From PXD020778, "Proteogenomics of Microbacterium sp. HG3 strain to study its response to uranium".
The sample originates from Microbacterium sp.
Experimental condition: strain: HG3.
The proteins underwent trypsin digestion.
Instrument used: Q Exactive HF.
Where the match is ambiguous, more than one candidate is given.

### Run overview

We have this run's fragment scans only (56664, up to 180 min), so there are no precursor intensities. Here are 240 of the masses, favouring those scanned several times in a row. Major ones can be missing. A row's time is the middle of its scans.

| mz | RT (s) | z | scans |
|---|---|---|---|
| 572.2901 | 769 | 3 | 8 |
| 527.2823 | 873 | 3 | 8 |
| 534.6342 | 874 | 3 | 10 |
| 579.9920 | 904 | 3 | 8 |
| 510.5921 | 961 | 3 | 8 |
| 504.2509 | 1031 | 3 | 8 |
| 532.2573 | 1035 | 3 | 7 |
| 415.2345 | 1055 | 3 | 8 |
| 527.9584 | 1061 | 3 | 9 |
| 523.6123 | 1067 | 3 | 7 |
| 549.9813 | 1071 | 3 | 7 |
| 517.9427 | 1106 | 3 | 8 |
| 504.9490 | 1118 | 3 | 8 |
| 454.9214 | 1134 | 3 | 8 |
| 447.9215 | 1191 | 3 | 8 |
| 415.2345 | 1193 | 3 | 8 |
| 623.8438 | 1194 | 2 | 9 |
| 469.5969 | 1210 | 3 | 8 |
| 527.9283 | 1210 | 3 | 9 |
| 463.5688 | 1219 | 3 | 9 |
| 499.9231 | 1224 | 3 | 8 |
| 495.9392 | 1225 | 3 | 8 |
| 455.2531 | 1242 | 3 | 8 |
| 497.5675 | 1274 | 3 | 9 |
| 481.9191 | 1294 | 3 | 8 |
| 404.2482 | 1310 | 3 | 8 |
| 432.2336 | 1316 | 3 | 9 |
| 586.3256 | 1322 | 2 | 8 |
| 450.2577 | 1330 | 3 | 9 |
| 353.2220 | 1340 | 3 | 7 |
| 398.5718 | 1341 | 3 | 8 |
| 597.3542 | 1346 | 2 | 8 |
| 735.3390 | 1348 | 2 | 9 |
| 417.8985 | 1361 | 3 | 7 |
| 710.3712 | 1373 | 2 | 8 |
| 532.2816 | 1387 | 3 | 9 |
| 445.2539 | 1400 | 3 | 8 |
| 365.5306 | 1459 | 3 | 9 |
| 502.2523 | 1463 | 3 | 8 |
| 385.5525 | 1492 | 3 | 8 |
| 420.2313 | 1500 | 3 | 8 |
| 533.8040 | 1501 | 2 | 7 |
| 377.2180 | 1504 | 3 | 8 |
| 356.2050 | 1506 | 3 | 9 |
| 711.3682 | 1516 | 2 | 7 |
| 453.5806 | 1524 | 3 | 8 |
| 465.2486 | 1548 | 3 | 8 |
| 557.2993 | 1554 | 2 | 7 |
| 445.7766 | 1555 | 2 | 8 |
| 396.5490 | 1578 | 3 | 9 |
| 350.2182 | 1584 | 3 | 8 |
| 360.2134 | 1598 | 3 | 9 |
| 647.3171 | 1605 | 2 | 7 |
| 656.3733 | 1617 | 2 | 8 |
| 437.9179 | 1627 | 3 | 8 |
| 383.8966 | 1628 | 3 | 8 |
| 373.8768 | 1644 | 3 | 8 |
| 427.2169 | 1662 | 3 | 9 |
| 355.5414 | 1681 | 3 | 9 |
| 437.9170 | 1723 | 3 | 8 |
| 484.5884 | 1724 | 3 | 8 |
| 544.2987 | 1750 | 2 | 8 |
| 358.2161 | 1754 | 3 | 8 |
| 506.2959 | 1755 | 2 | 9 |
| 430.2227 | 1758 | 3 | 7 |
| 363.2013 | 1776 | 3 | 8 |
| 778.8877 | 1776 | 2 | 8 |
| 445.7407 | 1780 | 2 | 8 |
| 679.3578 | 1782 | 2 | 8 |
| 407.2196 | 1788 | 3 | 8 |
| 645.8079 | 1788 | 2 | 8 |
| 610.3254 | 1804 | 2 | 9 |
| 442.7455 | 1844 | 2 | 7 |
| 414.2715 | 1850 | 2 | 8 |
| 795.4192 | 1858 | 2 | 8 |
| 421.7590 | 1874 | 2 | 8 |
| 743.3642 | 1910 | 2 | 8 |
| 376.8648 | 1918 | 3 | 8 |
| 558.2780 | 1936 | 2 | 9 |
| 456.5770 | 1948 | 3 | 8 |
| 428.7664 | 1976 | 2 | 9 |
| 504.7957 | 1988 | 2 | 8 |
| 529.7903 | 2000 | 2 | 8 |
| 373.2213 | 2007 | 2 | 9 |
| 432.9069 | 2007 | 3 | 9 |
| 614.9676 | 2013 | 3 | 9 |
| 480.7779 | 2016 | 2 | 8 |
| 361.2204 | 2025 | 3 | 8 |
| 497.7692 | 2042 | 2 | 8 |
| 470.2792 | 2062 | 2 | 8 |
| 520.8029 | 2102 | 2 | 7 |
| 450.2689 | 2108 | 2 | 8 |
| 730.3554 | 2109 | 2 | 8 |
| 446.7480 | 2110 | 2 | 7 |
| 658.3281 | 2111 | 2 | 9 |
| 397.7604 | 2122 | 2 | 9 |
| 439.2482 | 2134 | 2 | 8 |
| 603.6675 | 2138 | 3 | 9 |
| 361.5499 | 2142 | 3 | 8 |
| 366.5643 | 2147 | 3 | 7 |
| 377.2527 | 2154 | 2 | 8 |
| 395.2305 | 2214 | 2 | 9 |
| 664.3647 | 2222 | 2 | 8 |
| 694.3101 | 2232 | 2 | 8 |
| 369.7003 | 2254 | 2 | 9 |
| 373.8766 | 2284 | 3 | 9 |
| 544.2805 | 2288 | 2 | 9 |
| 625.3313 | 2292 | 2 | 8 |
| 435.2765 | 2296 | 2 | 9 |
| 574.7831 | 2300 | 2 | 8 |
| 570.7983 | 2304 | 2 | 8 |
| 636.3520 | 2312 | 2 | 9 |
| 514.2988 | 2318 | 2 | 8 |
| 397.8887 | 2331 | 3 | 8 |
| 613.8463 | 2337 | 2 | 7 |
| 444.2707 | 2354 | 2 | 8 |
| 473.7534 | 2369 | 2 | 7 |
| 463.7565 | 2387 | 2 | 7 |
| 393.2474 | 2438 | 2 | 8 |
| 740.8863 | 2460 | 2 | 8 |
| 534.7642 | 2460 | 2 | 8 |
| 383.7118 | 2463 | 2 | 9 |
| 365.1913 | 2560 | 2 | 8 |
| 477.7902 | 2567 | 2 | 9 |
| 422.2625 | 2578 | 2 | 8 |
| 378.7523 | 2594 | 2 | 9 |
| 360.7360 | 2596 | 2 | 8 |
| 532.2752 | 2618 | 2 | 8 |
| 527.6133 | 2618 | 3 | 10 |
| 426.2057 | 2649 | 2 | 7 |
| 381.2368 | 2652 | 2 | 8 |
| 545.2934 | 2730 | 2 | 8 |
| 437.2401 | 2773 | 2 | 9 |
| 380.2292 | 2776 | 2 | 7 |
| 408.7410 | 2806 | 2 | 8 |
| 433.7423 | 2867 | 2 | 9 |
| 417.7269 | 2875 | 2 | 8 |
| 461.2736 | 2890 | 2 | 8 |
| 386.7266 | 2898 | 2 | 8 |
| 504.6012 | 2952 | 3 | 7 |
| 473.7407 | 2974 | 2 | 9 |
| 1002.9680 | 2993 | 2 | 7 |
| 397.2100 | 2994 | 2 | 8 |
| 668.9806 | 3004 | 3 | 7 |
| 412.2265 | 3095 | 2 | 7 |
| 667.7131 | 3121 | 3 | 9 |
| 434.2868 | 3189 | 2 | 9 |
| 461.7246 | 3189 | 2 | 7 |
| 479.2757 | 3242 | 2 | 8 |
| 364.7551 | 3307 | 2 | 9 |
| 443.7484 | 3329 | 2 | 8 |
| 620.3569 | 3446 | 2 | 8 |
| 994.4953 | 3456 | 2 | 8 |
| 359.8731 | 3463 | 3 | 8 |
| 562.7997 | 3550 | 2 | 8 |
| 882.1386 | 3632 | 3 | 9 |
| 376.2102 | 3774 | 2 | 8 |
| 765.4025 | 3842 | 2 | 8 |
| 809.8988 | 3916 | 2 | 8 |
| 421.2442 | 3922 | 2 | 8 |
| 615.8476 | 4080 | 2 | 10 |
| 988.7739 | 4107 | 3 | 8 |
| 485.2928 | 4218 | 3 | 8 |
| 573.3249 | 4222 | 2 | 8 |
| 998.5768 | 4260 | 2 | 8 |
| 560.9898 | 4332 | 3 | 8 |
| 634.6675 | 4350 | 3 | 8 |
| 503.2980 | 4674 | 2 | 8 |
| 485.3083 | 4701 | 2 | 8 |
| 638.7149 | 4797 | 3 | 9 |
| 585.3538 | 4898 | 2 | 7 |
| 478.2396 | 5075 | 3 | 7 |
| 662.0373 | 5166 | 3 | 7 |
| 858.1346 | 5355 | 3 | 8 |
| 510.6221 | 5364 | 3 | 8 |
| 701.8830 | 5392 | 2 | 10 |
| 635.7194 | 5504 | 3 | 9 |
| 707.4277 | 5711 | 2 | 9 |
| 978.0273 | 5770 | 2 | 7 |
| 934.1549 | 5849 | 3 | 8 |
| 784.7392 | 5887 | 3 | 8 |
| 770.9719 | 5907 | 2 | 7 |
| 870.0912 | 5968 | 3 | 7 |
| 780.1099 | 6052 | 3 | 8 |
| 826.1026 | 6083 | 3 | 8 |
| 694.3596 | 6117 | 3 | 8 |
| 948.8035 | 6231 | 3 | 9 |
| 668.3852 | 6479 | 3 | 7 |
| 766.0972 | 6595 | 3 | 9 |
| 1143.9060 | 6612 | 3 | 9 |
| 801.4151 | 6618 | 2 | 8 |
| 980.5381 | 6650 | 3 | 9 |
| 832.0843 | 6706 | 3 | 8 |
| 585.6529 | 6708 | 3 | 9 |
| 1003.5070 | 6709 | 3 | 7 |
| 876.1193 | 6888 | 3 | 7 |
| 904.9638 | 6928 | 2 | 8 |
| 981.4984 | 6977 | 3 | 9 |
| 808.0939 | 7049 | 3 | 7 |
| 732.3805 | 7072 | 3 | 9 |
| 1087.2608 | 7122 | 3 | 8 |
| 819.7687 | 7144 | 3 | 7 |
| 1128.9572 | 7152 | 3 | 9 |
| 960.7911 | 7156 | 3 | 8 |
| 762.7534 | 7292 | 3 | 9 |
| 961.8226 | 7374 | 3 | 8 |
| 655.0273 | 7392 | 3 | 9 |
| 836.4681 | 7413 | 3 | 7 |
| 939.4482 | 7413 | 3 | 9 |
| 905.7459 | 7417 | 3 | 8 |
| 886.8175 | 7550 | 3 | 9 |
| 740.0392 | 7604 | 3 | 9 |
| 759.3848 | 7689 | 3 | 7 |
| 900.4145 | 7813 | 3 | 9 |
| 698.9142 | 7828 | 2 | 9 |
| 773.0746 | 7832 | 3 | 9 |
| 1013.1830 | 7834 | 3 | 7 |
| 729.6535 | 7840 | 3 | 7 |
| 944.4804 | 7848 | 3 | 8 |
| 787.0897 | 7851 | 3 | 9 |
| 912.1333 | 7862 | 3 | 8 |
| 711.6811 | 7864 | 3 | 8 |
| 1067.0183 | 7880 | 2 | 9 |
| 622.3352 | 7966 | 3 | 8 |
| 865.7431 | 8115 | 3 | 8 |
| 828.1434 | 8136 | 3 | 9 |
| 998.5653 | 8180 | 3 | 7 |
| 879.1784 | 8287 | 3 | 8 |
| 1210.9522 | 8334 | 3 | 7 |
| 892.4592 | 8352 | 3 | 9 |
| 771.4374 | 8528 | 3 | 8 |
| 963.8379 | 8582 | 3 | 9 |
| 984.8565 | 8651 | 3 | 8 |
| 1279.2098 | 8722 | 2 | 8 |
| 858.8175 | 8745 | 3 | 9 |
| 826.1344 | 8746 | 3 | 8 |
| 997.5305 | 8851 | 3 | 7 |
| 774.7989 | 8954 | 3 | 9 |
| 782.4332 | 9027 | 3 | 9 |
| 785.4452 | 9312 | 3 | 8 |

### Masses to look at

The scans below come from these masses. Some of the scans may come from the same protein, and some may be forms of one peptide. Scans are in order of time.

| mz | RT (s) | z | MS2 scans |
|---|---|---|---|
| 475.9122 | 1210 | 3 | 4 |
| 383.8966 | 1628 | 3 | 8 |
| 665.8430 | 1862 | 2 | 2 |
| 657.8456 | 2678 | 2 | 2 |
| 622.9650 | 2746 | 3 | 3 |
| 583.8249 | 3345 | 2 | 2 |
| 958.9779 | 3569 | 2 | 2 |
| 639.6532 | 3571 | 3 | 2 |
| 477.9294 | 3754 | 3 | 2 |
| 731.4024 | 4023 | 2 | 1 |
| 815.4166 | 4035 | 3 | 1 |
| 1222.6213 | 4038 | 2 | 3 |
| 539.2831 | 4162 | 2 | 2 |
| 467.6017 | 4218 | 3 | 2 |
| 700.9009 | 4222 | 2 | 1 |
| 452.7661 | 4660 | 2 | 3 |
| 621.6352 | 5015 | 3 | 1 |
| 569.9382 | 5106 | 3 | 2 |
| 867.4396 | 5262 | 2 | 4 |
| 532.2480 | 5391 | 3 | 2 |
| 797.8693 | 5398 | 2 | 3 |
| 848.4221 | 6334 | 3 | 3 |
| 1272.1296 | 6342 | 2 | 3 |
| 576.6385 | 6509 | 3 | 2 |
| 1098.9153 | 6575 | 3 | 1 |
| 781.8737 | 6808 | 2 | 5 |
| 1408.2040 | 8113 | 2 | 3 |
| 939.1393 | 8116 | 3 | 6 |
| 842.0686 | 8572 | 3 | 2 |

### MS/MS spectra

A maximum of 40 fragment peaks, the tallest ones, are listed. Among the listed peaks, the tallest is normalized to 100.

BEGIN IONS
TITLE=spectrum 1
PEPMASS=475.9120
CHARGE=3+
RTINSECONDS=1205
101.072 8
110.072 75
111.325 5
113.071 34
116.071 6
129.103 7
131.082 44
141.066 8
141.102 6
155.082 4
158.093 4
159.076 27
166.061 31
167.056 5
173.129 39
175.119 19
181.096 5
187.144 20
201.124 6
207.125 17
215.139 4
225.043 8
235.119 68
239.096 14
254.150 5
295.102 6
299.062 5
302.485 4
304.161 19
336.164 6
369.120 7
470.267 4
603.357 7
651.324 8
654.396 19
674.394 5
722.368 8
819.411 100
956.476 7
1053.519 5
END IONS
Interpreted peaks:
819.411	y7
110.072	imm H
235.119	internal PH
131.082	a2
159.076	b2
187.144	internal TL-CO
304.161	b6^2
175.119	y1
207.125	internal PH-CO
651.324	y5
141.066	b2-H2O
722.368	y6
101.072	imm Q
956.476	y8
336.164	internal TPH
1053.519	y9
254.150	b3-H2O
215.139	internal TL
470.267	b5
158.093	y1-NH3
Likeliest peptide: GTLTPHPASQW[Trp->Kynurenin]AR
Probability correct: 85%
Source protein: DUF6421 family protein (PWF71_14040, A0AAJ6AMQ6, Microbacterium maritypicum)

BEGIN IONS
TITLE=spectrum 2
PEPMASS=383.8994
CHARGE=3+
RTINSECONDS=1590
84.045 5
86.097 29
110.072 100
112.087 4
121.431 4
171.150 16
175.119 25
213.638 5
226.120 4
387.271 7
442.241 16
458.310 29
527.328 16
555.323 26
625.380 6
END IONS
Interpreted peaks:
110.072	imm H
458.310	y4
86.097	imm L/I
555.323	b5
175.119	y1
527.328	a5
442.241	b4
387.271	y3
112.087	imm R-NH3
Likeliest peptide: RLDGIHALVR
Probability correct: 99%

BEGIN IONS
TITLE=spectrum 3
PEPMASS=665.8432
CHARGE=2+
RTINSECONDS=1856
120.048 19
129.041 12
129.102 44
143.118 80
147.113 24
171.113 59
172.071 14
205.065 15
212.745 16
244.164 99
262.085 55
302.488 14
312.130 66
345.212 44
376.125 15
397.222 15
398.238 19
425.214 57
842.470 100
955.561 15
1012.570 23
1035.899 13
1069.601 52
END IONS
Interpreted peaks:
842.470	y9
244.164	y2
143.118	internal GL-CO
312.130	b5-CH4SO
171.113	internal GL
425.214	b6-CH4SO
262.085	b3
1069.601	y12
129.102	y1-H2O
345.212	y3
147.113	y1
1012.570	y11
398.238	y4-H2O
205.065	internal GM[Oxidation]
376.125	b5
955.561	y10
172.071	internal GN
Likeliest peptide: GGM[Oxidation]GGLGNAALATPK
Probability correct: 99%
Source protein: GTPase Obg (obgE, A0AAJ5VDY9, Microbacterium maritypicum)

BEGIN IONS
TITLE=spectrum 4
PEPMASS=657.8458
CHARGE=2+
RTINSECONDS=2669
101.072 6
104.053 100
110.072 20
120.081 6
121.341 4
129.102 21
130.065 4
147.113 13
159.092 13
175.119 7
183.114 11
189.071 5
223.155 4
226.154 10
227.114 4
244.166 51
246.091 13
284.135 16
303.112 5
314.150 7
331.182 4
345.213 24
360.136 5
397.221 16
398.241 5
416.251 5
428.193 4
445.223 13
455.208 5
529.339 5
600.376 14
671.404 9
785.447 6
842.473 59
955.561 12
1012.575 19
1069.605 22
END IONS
Compared with scan 3, the neutral mass is about 15.99 Da lighter. The peaks in common include that scan's y1, y2, y3, y9, y10, y11 and y12. Shifted by that mass: that scan's b3 to 246.091, b5 to 360.136.
Interpreted peaks:
104.053	imm M
842.473	y9
244.166	y2
345.213	y3
1069.605	y12
129.102	y1-H2O
1012.575	y11
600.376	y6
246.091	b3
147.113	y1
955.561	y10
226.154	y2-H2O
671.404	y7
785.447	y8
416.251	y4
455.208	b6-H2O
398.241	y4-H2O
303.112	b4
360.136	b5
529.339	y5
189.071	internal GM
Likeliest peptide: GGMGGLGNAALATPK
Probability correct: 99%
Source protein: GTPase Obg (obgE, A0AAJ5VDY9, Microbacterium maritypicum)

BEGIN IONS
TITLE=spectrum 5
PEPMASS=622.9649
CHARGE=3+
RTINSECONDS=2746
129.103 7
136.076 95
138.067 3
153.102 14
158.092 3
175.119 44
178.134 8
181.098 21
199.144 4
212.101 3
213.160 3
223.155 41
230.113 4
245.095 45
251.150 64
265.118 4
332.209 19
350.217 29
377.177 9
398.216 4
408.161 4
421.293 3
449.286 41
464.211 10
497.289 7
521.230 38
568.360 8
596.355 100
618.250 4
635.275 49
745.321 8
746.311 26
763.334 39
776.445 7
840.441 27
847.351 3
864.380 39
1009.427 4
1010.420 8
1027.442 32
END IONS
Interpreted peaks:
596.355	b5
136.076	imm Y
251.150	b2
635.275	y6
245.095	internal PM[Oxidation]
175.119	y1
223.155	a2
449.286	b4
864.380	y8
763.334	y7
521.230	y5
1027.442	y9
350.217	b3
840.441	b7
746.311	y7-NH3
332.209	b3-H2O
464.211	y4
377.177	y3
1010.420	y9-NH3
568.360	a5
745.321	y7-H2O
776.445	b7-CH4SO
199.144	internal VV
618.250	y6-NH3
230.113	internal TQ
1009.427	y9-H2O
408.161	internal PM[Oxidation]Y
265.118	internal YT
847.351	y8-NH3
158.092	y1-NH3
213.160	internal LV
212.101	internal TQ-H2O
421.293	a4
Likeliest peptide: HLVVFPM[Oxidation]YTQNGSSDR
Probability correct: 99%
Source protein: DUF6421 family protein (PWF71_14040, A0AAJ6AMQ6, Microbacterium maritypicum)

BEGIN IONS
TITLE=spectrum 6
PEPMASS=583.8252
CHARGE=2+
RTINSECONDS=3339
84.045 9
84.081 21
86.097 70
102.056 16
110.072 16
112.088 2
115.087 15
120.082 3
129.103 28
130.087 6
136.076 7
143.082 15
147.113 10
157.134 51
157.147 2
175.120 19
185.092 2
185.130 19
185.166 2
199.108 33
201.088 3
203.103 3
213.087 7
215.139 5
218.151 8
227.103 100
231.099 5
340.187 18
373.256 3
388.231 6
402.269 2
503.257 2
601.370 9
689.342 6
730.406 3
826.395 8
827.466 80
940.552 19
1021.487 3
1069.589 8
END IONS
Interpreted peaks:
227.103	b2
827.466	y7
86.097	imm L/I
199.108	a2
175.120	y1
940.552	y8
340.187	b3
102.056	imm E
84.045	imm E-H2O
601.370	y5
1069.589	y9
730.406	y6
373.256	y3
112.088	imm R-NH3
Likeliest peptide: PELPEVEVVR
Probability correct: 99%
Source protein: Bifunctional DNA-formamidopyrimidine glycosylase/DNA-(Apurinic or apyrimidinic site) lyase (mutM, A0ACD4B1P3, Microbacterium maritypicum)

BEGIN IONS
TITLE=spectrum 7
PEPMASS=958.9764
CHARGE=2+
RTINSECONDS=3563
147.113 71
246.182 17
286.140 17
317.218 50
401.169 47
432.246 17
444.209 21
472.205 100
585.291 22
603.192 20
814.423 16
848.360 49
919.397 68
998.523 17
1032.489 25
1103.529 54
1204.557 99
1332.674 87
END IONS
Interpreted peaks:
472.205	b5
1204.557	y12
1332.674	y13
147.113	y1
919.397	y9
1103.529	y11
317.218	y3
848.360	y8
401.169	b4
1032.489	y10
585.291	b6
444.209	a5
432.246	y4
246.182	y2
286.140	b3
814.423	b8
Likeliest peptide: ADVDALKTALAGEDDDAVK
Probability correct: 99%

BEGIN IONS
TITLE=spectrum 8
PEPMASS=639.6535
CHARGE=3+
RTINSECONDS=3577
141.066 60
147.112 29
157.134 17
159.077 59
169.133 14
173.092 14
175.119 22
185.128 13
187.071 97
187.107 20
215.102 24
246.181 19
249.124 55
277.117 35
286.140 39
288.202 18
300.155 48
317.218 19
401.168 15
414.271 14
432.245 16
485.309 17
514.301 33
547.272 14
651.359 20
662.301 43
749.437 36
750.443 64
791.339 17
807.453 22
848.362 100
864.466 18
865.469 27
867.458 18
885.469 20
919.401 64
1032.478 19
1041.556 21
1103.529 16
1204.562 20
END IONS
Same neutral mass as scan 7, at another charge and at about the same time. Shared peaks include scan 7's y2, y3, y4, y8, y9, y10, y11 and y12.
Interpreted peaks:
848.362	y8
187.071	b2
919.401	y9
159.077	a2
300.155	internal DAL
662.301	y6
286.140	b3
147.112	y1
215.102	internal DV
885.469	b9
187.107	internal DV-CO
1204.562	y12
246.181	y2
317.218	y3
1032.478	y10
867.458	b9-H2O
157.134	internal AL-CO
791.339	y7
1103.529	y11
432.245	y4
401.168	b4
547.272	y5
173.092	internal TA
414.271	internal ALKT
185.128	internal AL
Likeliest peptide: ADVDALKTALAGEDDDAVK
Probability correct: 99%

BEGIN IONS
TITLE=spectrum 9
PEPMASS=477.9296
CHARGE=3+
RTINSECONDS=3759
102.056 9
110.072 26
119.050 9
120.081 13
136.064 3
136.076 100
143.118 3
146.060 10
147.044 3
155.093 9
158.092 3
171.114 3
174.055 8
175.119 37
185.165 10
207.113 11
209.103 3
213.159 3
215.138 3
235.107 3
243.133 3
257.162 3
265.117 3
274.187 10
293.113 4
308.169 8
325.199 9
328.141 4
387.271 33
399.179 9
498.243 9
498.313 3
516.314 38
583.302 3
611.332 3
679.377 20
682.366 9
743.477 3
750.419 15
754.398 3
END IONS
Interpreted peaks:
136.076	imm Y
516.314	y4
175.119	y1
387.271	y3
110.072	imm H
679.377	y5
750.419	y6
207.113	internal AY-CO
274.187	y2
185.165	internal LV-CO
399.179	internal AHW[Trp->Kynurenin]
682.366	b6
498.243	b4
102.056	imm E
308.169	b3
328.141	internal HW[Trp->Kynurenin]
293.113	internal YE
257.162	y2-NH3
265.117	internal YE-CO
611.332	b5
235.107	internal AY
209.103	internal AH
143.118	a2
158.092	y1-NH3
213.159	internal LV
171.114	b2
243.133	internal EL
215.138	internal EL-CO
Likeliest peptide: VAHW[Trp->Kynurenin]LAAYELVR
Probability correct: 90%
Source protein: DUF6421 family protein (PWF71_14040, A0AAJ6AMQ6, Microbacterium maritypicum)

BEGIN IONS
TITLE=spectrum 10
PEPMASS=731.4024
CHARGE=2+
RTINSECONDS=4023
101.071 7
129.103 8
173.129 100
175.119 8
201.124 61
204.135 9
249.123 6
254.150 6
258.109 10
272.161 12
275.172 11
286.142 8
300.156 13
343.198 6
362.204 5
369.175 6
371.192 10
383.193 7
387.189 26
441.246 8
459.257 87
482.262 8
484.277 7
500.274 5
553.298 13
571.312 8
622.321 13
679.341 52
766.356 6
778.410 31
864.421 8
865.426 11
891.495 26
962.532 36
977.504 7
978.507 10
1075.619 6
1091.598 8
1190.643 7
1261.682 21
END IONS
Interpreted peaks:
173.129	a2
459.257	y5
201.124	b2
679.341	y7
962.532	y10
778.410	y8
891.495	y9
387.189	b4
1261.682	y13
622.321	y6
300.156	internal ADI
553.298	b6-H2O
272.161	b3
275.172	y3
204.135	y2
129.103	y1-H2O
482.262	b5-H2O
571.312	b6
441.246	y5-H2O
286.142	internal VAD
1190.643	y12
1075.619	y11
369.175	b4-H2O
254.150	b3-H2O
362.204	y4
500.274	b5
Likeliest peptide: TVADIALVGYPSAGK
Probability correct: 99%
Source protein: GTPase Obg (obgE, A0AAJ5VDY9, Microbacterium maritypicum)
Probably mixed in: AEGLLIVSPEYNR [z=2] - y1 175.119, b3 258.109, b4 371.192, b5 484.277, y7 864.421, y8 977.504

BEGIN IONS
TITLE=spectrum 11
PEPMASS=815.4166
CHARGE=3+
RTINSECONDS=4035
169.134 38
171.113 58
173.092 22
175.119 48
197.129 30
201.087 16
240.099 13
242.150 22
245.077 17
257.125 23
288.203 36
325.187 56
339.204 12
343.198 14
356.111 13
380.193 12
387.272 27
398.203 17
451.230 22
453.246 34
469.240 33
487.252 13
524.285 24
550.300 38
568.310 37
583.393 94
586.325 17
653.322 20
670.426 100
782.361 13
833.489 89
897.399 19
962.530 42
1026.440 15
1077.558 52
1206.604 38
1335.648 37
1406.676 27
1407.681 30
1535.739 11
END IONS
Interpreted peaks:
670.426	y6
583.393	y5
833.489	y7
171.113	b2
325.187	b4-H2O
1077.558	y9
175.119	y1
962.530	y8
169.134	internal VP-CO
1206.604	y10
1335.648	y11
568.310	b7-H2O
288.203	y2
453.246	internal PVQQ
469.240	b6-H2O
1407.681	y12 M+1
197.129	internal VP
1406.676	y12
387.272	y3
524.285	internal PVQQA
257.125	internal QQ
242.150	b3
173.092	internal AT
653.322	internal PVQQAE
586.325	b7
245.077	internal ED
201.087	internal AE
343.198	b4
487.252	b6
Likeliest peptide: AVATGSVPVQQAEEDEYSPVVIR
Probability correct: 99%

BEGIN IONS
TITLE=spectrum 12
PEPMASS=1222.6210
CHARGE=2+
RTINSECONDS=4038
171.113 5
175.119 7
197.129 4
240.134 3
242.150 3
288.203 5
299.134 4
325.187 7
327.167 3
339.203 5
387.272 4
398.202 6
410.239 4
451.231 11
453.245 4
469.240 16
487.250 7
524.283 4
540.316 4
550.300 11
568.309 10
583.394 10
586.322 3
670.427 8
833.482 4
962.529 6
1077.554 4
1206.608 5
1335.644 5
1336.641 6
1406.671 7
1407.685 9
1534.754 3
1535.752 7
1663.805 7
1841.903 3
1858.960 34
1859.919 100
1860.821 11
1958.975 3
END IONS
The same neutral mass as scan 11, at another charge and at about the same time. Shared peaks include that scan's y5, y6, y7, y8, y9, y10, y11 and y12.
Interpreted peaks:
469.240	b6-H2O
583.394	y5
568.309	b7-H2O
1407.685	y12 M+1
670.427	y6
175.119	y1
1406.671	y12
487.250	b6
325.187	b4-H2O
1336.641	y11 M+1
962.529	y8
1335.644	y11
1206.608	y10
171.113	b2
288.203	y2
387.272	y3
453.245	internal PVQQ
1077.554	y9
524.283	internal PVQQA
833.482	y7
586.322	b7
242.150	b3
1534.754	y13
1841.903	y16-NH3
Likeliest peptide: AVATGSVPVQQAEEDEYSPVVIR
Probability correct: 99%

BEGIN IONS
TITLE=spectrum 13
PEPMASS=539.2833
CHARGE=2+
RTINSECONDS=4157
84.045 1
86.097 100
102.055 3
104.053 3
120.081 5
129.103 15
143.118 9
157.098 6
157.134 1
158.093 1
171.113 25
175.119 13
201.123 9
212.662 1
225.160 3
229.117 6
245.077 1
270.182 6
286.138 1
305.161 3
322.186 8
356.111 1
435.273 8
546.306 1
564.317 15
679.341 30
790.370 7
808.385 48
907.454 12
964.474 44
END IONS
Interpreted peaks:
86.097	imm L/I
808.385	y6
964.474	y8
679.341	y5
171.113	b2
564.317	y4
129.103	internal GV-CO
175.119	y1
907.454	y7
201.123	internal VE-CO
143.118	a2
322.186	y2
435.273	y3
790.370	y6-H2O
270.182	b3
157.098	internal GV
229.117	internal VE
120.081	imm F
102.055	imm E
305.161	y2-NH3
245.077	internal ED
286.138	internal GVE
158.093	y1-NH3
84.045	imm E-H2O
546.306	y4-H2O
Likeliest peptide: LGVEDELFR
Probability correct: 99%
Source protein: GTPase Obg (obgE, A0AAJ5VDY9, Microbacterium maritypicum)

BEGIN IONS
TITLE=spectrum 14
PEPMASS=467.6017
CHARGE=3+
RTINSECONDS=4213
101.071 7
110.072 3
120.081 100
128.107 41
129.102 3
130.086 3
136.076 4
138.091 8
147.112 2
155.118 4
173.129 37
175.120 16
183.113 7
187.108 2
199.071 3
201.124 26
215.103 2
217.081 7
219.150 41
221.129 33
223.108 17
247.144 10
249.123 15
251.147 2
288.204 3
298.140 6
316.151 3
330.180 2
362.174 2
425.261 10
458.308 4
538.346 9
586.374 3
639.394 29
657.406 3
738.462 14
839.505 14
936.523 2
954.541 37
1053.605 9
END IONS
Interpreted peaks:
120.081	imm F
219.150	internal FV-CO
173.129	a2
954.541	y8
221.129	internal TF-CO
639.394	y5
201.124	b2
175.120	y1
249.123	internal TF
839.505	y7
738.462	y6
247.144	internal FV
425.261	y3
538.346	y4
1053.605	y9
217.081	internal DT
183.113	b2-H2O
298.140	internal VDT-H2O
110.072	imm H
316.151	internal VDT
288.204	y2
199.071	internal DT-H2O
362.174	internal FVD
936.523	y8-H2O
215.103	internal VD
187.108	internal VD-CO
330.180	b3-H2O
Likeliest peptide: VTFVDTVTLHLR
Probability correct: 99%
Source protein: GTPase Obg (obgE, A0AAJ5VDY9, Microbacterium maritypicum)

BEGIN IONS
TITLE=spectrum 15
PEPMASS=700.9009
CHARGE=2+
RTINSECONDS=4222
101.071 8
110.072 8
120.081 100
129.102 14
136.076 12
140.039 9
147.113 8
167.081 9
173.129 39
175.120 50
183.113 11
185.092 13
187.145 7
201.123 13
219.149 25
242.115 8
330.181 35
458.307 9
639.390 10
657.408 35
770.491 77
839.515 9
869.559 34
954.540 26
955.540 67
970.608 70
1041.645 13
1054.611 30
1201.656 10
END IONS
The same neutral mass as scan 14, in a different charge state and at about the same time. Recurring here: that scan's b2, y1, y5, y7 and y8.
Interpreted peaks:
120.081	imm F
175.120	y1
173.129	a2
330.181	b3-H2O
954.540	y8
201.123	b2
183.113	b2-H2O
639.390	y5
839.515	y7
110.072	imm H
Likeliest peptide: VTFVDTVTLHLR
Probability correct: 90%
Source protein: GTPase Obg (obgE, A0AAJ5VDY9, Microbacterium maritypicum)

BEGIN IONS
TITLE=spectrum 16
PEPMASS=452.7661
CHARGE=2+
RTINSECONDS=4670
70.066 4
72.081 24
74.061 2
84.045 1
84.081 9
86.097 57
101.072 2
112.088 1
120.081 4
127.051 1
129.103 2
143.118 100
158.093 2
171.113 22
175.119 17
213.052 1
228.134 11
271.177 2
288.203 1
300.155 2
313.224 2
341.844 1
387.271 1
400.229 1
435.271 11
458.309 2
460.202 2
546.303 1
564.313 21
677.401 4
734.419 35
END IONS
Interpreted peaks:
143.118	a2
86.097	imm L/I
734.419	y6
171.113	b2
564.313	y4
175.119	y1
228.134	b3
435.271	y3
120.081	imm F
677.401	y5
158.093	y1-NH3
271.177	y2-NH3
300.155	internal GLE
288.203	y2
84.045	imm E-H2O
112.088	imm R-NH3
546.303	y4-H2O
Likeliest peptide: GLGLEFLR
Probability correct: 99%
Source protein: GTPase Obg (obgE, A0AAJ5VDY9, Microbacterium maritypicum)

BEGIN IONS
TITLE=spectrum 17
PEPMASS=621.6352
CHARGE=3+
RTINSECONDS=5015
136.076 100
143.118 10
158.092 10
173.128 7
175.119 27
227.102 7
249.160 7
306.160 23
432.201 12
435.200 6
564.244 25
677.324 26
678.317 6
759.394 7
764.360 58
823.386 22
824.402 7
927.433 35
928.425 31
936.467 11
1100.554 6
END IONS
Interpreted peaks:
136.076	imm Y
764.360	y6
927.433	y7
175.119	y1
677.324	y5
564.244	y4
306.160	y2
823.386	b6
432.201	b3
936.467	b7
158.092	y1-NH3
759.394	b6-CH4SO
435.200	y3
Likeliest peptide: QRM[Oxidation]PFFLYSLEEMR
Probability correct: 99%
Source protein: DUF6421 family protein (PWF71_14040, A0AAJ6AMQ6, Microbacterium maritypicum)

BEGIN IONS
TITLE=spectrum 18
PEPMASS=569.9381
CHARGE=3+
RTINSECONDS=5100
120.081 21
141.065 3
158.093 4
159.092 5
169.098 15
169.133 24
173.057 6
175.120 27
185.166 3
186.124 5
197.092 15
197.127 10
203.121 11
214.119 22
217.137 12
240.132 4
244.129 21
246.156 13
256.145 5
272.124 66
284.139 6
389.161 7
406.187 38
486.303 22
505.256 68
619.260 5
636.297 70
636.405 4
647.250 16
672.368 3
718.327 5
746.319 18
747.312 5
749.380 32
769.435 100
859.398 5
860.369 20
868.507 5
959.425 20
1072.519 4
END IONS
Interpreted peaks: nothing assigned
Likeliest peptide: no reliable match

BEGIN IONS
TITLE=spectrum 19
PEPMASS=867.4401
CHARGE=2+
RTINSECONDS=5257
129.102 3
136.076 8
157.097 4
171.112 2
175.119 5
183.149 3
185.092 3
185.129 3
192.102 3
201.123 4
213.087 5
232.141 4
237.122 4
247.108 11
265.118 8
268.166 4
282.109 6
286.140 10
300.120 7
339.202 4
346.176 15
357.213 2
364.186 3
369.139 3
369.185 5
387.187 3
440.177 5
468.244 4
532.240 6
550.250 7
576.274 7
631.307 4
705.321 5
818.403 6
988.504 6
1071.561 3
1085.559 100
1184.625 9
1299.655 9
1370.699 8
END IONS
Interpreted peaks:
1085.559	y11
346.176	b3-H2O
247.108	b2-H2O
286.140	internal VAD
1299.655	y13
1184.625	y12
136.076	imm Y
1370.699	y14
265.118	b2
576.274	y6
550.250	b5
532.240	b5-H2O
818.403	y8
988.504	y10
705.321	y7
175.119	y1
631.307	b6-H2O
201.123	internal TV
232.141	y2
237.122	a2
268.166	internal PGL
387.187	internal TVAD
364.186	b3
171.112	internal VA
Likeliest peptide: YTVADVPGLIEGASEGR
Probability correct: 99%
Source protein: GTPase Obg (obgE, A0AAJ5VDY9, Microbacterium maritypicum)

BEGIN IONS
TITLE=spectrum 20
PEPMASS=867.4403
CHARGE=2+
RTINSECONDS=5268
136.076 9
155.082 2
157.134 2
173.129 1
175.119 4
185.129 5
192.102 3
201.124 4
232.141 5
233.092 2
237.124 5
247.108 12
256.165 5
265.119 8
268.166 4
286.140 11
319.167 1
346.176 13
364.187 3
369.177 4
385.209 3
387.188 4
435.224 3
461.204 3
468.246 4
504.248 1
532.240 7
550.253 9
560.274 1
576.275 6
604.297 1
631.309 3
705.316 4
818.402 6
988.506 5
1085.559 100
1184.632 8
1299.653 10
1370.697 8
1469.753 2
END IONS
The same precursor as scan 19 and at about the same time. The peaks in common include scan 19's y6, y7, y8, y10, y11, y12, y13 and y14.
Interpreted peaks:
1085.559	y11
346.176	b3-H2O
247.108	b2-H2O
286.140	internal VAD
1299.653	y13
136.076	imm Y
550.253	b5
1184.632	y12
1370.697	y14
265.119	b2
532.240	b5-H2O
818.402	y8
576.275	y6
988.506	y10
232.141	y2
237.124	a2
369.177	internal DVPG
175.119	y1
268.166	internal PGL
387.188	internal TVAD
705.316	y7
201.124	internal TV
631.309	b6-H2O
364.187	b3
385.209	internal VADV
435.224	b4
155.082	internal PG
1469.753	y15
173.129	internal TV-CO
Likeliest peptide: YTVADVPGLIEGASEGR
Probability correct: 99%
Source protein: GTPase Obg (obgE, A0AAJ5VDY9, Microbacterium maritypicum)

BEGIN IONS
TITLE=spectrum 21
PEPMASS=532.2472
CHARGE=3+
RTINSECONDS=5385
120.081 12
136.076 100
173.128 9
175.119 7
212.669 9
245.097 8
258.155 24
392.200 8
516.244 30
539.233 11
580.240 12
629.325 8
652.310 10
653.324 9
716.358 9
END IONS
Interpreted peaks:
136.076	imm Y
516.244	y4-CH4SO
258.155	y2-CH4SO
120.081	imm F
580.240	y4
539.233	b4
716.358	y6-CH4SO
629.325	y5-CH4SO
392.200	internal PFF
245.097	b2
175.119	y1
Likeliest peptide: M[Oxidation]PFFLYSLEEM[Oxidation]R
Probability correct: 90%
Source protein: DUF6421 family protein (PWF71_14040, A0AAJ6AMQ6, Microbacterium maritypicum)

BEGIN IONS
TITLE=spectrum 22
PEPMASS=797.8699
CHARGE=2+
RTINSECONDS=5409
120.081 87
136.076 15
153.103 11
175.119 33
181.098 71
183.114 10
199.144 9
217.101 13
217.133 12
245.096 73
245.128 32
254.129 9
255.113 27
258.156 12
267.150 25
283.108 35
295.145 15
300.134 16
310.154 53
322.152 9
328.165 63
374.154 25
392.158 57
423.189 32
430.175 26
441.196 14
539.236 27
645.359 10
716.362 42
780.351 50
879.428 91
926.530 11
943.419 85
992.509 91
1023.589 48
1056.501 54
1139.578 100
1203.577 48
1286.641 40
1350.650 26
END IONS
Same neutral mass as scan 21, in a different charge state and at about the same time. Shared peaks include scan 21's b2, b4 and y1.
Interpreted peaks:
1139.578	y9-CH4SO
992.509	y8-CH4SO
120.081	imm F
943.419	y7
245.096	b2
181.098	b2-CH4SO
328.165	b3-CH4SO
392.158	b3
1056.501	y8
780.351	y6
1203.577	y9
716.362	y6-CH4SO
1286.641	y10-CH4SO
175.119	y1
539.236	b4
1350.650	y10
374.154	b3-H2O
136.076	imm Y
217.101	a2
258.156	y2-CH4SO
322.152	y2
Likeliest peptide: M[Oxidation]PFFLYSLEEM[Oxidation]R
Probability correct: 99%
Source protein: DUF6421 family protein (PWF71_14040, A0AAJ6AMQ6, Microbacterium maritypicum)

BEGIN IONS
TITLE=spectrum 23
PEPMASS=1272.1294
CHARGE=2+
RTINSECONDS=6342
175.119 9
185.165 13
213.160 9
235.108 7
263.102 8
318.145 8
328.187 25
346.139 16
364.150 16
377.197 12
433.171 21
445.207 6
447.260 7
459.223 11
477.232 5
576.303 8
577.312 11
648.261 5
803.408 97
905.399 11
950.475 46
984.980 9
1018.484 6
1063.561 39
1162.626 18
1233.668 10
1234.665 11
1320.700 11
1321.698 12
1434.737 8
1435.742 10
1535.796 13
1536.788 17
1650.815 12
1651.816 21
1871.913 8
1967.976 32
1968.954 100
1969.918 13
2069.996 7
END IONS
Interpreted peaks:
803.408	y7
950.475	y8
1063.561	y9
328.187	b3
433.171	internal PGYD
1651.816	y15 M+1
1162.626	y10
1536.788	y14 M+1
346.139	internal DFT-H2O
364.150	internal DFT
1535.796	y14
185.165	a2
377.197	y3
1650.815	y15
1321.698	y12 M+1
577.312	y5
1320.700	y12
1234.665	y11 M+1
1435.742	y13 M+1
1233.668	y11
213.160	b2
175.119	y1
318.145	internal PGY
576.303	b5
263.102	internal DF
1434.737	y13
235.108	internal DF-CO
648.261	internal PGYDTN
Likeliest peptide: LVDFTPGYDTNSAVLFPETVAMR
Probability correct: 99%
Source protein: DUF6421 family protein (PWF71_14040, A0AAJ6AMQ6, Microbacterium maritypicum)

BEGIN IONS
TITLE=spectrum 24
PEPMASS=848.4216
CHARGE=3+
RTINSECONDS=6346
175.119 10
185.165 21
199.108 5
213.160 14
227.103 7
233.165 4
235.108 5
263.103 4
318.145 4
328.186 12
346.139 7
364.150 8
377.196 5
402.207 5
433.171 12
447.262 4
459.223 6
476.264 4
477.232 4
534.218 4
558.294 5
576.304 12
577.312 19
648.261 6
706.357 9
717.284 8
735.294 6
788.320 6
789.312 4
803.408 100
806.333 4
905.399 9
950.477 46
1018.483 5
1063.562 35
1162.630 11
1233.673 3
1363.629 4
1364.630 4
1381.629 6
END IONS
The same neutral mass as scan 23, in a different charge state and at about the same time. Shared peaks include scan 23's y1, y3, y5, y7, y8, y9, y10 and y11.
Interpreted peaks:
803.408	y7
950.477	y8
1063.562	y9
185.165	a2
577.312	y5
213.160	b2
328.186	b3
576.304	b5
433.171	internal PGYD
1162.630	y10
175.119	y1
706.357	y6
364.150	internal DFT
346.139	internal DFT-H2O
227.103	internal PE
1381.629	b13
648.261	internal PGYDTN
199.108	internal TP
558.294	b5-H2O
402.207	y7^2
235.108	internal DF-CO
377.196	y3
476.264	y4
534.218	internal PGYDT
263.103	internal DF
318.145	internal PGY
1364.630	b13-H2O M+1
1363.629	b13-H2O
1233.673	y11
Likeliest peptide: LVDFTPGYDTNSAVLFPETVAMR
Probability correct: 99%
Source protein: DUF6421 family protein (PWF71_14040, A0AAJ6AMQ6, Microbacterium maritypicum)

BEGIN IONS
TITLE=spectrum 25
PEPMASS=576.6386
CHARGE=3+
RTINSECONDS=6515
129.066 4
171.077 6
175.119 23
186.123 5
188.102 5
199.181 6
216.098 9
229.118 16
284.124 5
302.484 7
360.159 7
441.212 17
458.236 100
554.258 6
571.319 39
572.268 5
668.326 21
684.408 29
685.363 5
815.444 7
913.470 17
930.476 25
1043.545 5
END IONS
Interpreted peaks:
458.236	y4
571.319	y5
684.408	y6
930.476	y8
175.119	y1
668.326	b7-NH3
441.212	y4-NH3
913.470	b9
229.118	internal EV
216.098	b2
360.159	internal IDM
815.444	y7
554.258	b6-H2O
188.102	a2
572.268	b6
284.124	internal PGE
129.066	internal AG
Likeliest peptide: NTAGEVLIDMIIPGER
Probability correct: 99%
Source protein: GTPase Obg (obgE, A0AAJ5VDY9, Microbacterium maritypicum)

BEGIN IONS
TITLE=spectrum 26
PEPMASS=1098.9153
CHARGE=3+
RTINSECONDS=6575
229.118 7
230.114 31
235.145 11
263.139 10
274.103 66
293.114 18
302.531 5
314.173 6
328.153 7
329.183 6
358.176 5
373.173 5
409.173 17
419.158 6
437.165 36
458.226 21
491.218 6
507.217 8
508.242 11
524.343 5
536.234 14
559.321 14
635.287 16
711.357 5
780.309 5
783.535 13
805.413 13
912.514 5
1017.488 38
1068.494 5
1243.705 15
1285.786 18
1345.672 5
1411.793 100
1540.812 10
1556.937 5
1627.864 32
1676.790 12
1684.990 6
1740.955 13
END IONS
Interpreted peaks:
274.103	b3
437.165	b4
1285.786	y12
409.173	a4
536.234	b5
783.535	y7
508.242	a5
419.158	b4-H2O
314.173	internal AEL
1684.990	y16
524.343	internal PSLII
780.309	b7
Likeliest peptide: SGEYVEDVAELYAAIEAAKGETSKPSLIILK
Probability correct: 60%
Probably mixed in: TQVELSEPAPFVLIDGDVLR [z=2] - b2 230.114, b3 329.183, b4 458.226, y5 559.321, y11 1243.705, y13 1411.793, y15 1627.864, y16 1740.955

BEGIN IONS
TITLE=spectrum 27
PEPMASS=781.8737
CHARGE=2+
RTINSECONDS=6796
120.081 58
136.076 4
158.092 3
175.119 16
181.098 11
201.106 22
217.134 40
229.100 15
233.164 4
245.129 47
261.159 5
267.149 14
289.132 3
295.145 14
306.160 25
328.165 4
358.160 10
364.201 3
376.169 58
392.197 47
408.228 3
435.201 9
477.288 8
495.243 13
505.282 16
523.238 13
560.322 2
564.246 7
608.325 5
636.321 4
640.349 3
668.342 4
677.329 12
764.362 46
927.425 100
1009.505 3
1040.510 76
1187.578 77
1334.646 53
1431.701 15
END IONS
Compared with scan 17, this peptide measures about 300.15 Da lighter. Recurring here: that scan's y1, y2, y3, y4, y5, y6 and y7. Shifted by that mass: that scan's b6 to 523.238 (b4 here), b7 to 636.321 (b5 here).
Interpreted peaks:
927.425	y7
1187.578	y9
1040.510	y8
376.169	b3
120.081	imm F
1334.646	y10
392.197	internal PFF
245.129	internal PF
764.362	y6
217.134	internal PF-CO
306.160	y2
201.106	a2
505.282	internal PFFL
175.119	y1
1431.701	y11
229.100	b2
267.149	internal FF-CO
295.145	internal FF
523.238	b4
495.243	a4
677.329	y5
358.160	b3-H2O
435.201	y3
564.246	y4
608.325	a5
261.159	internal FL
233.164	internal FL-CO
668.342	internal PFFLY
636.321	b5
136.076	imm Y
158.092	y1-NH3
289.132	y2-NH3
408.228	internal FFL
Likeliest peptide: MPFFLYSLEEMR
Probability correct: 99%
Source protein: DUF6421 family protein (PWF71_14040, A0AAJ6AMQ6, Microbacterium maritypicum)

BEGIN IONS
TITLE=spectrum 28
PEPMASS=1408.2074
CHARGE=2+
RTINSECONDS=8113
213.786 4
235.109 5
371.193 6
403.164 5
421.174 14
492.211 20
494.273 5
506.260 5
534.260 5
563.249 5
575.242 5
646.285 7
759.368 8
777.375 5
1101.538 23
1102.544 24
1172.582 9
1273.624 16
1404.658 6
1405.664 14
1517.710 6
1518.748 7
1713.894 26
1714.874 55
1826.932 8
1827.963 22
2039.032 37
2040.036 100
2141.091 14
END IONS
Interpreted peaks:
1714.874	b17
2039.032	y18
1713.894	y15
1102.544	b11
1101.538	y9
1273.624	y11
421.174	internal ADAY
1172.582	y10
759.368	y13^2
1826.932	y16
371.193	b4
1404.658	y12
534.260	b5
235.109	internal AY
494.273	y4
777.375	b8
506.260	a5
Likeliest peptide: IADAYAATPDLPVLMTAPYFAEAFTR
Probability correct: 90%

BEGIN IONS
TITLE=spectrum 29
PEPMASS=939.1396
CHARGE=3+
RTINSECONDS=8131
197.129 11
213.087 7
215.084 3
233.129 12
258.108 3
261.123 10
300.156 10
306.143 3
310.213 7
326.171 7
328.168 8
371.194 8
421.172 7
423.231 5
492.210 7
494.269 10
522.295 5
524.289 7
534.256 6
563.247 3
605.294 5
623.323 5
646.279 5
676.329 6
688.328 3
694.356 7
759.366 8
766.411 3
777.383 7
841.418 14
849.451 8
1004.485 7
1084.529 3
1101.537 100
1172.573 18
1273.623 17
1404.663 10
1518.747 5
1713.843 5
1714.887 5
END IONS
Same neutral mass as scan 28, at another charge and at about the same time. The peaks in common include that scan's b5, b8, b17, y4, y9, y10, y11 and y12.
Interpreted peaks:
1101.537	y9
1172.573	y10
1273.623	y11
841.418	y7
233.129	internal PY-CO
197.129	internal PV
1404.663	y12
494.269	y4
261.123	internal PY
300.156	b3
371.194	b4
310.213	internal LPV
1004.485	y8
694.356	y6
326.171	internal PDL
777.383	b8
213.087	internal PD
421.172	internal ADAY
676.329	b7
534.256	b5
1714.887	b17
423.231	y3
605.294	b6
623.323	y5
522.295	internal PDLPV
306.143	internal AYA
1084.529	b11-H2O
258.108	internal ADA
Likeliest peptide: IADAYAATPDLPVLMTAPYFAEAFTR
Probability correct: 99%

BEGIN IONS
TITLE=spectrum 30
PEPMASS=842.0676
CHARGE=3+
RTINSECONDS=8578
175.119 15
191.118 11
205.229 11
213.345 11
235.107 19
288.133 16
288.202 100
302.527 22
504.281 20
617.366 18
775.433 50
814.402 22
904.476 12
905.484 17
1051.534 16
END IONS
Interpreted peaks:
288.202	y2
775.433	y7
504.281	y4
617.366	y5
1051.534	y9
288.133	b3-H2O
175.119	y1
904.476	y8
191.118	a2
Likeliest peptide: FASVYQAFDSLEDFESAITDLR
Probability correct: 90%

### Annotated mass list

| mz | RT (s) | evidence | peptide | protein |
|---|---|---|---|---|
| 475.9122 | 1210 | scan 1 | GTLTPHPASQW[Trp->Kynurenin]AR | DUF6421 family protein (A0AAJ6AMQ6) |
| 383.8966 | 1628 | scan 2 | RLDGIHALVR | - |
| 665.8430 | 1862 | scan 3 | GGM[Oxidation]GGLGNAALATPK | obgE |
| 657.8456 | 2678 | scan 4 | GGMGGLGNAALATPK | obgE |
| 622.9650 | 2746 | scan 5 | HLVVFPM[Oxidation]YTQNGSSDR | DUF6421 family protein (A0AAJ6AMQ6) |
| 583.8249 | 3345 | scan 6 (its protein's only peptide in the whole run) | PELPEVEVVR | mutM (rests on one peptide) |
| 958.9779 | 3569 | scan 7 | ADVDALKTALAGEDDDAVK | - |
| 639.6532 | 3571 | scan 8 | ADVDALKTALAGEDDDAVK | - |
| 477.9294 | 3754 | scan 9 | VAHW[Trp->Kynurenin]LAAYELVR | DUF6421 family protein (A0AAJ6AMQ6) |
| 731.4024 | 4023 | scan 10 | TVADIALVGYPSAGK | obgE |
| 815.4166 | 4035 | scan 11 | AVATGSVPVQQAEEDEYSPVVIR | - |
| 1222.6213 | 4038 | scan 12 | AVATGSVPVQQAEEDEYSPVVIR | - |
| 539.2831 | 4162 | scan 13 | LGVEDELFR | obgE |
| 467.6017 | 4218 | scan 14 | VTFVDTVTLHLR | obgE |
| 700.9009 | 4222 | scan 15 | VTFVDTVTLHLR | obgE |
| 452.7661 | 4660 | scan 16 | GLGLEFLR | obgE |
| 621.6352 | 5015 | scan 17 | QRM[Oxidation]PFFLYSLEEMR | DUF6421 family protein (A0AAJ6AMQ6) |
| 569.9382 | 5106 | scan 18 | unknown | - |
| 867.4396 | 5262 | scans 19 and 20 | YTVADVPGLIEGASEGR | obgE |
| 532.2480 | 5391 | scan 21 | M[Oxidation]PFFLYSLEEM[Oxidation]R | DUF6421 family protein (A0AAJ6AMQ6) |
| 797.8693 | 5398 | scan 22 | M[Oxidation]PFFLYSLEEM[Oxidation]R | DUF6421 family protein (A0AAJ6AMQ6) |
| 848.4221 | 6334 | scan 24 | LVDFTPGYDTNSAVLFPETVAMR | DUF6421 family protein (A0AAJ6AMQ6) |
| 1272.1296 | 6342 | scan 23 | LVDFTPGYDTNSAVLFPETVAMR | DUF6421 family protein (A0AAJ6AMQ6) |
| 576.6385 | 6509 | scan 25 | NTAGEVLIDMIIPGER | obgE |
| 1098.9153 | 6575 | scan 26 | SGEYVEDVAELYAAIEAAKGETSKPSLIILK (uncertain) | - |
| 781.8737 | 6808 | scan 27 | MPFFLYSLEEMR | DUF6421 family protein (A0AAJ6AMQ6) |
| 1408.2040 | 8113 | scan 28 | IADAYAATPDLPVLMTAPYFAEAFTR | - |
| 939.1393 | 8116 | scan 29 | IADAYAATPDLPVLMTAPYFAEAFTR | - |
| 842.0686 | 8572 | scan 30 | FASVYQAFDSLEDFESAITDLR | - |

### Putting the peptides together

- Scans 1, 5, 9, 17, 21, 22, 23, 24 and 27: 6 peptides of DUF6421 family protein (PWF71_14040, A0AAJ6AMQ6, Microbacterium maritypicum). These scans cover residues 126-141, 174-196, 273-286 and 404-428 of its 479 residues.
- Scans 3, 4, 10, 13, 14, 15, 16, 19, 20 and 25: 7 peptides of GTPase Obg (obgE, A0AAJ5VDY9, Microbacterium maritypicum). These scans cover residues 2-13, 99-114, 120-134, 158-172, 208-232 and 407-415 of its 499 residues.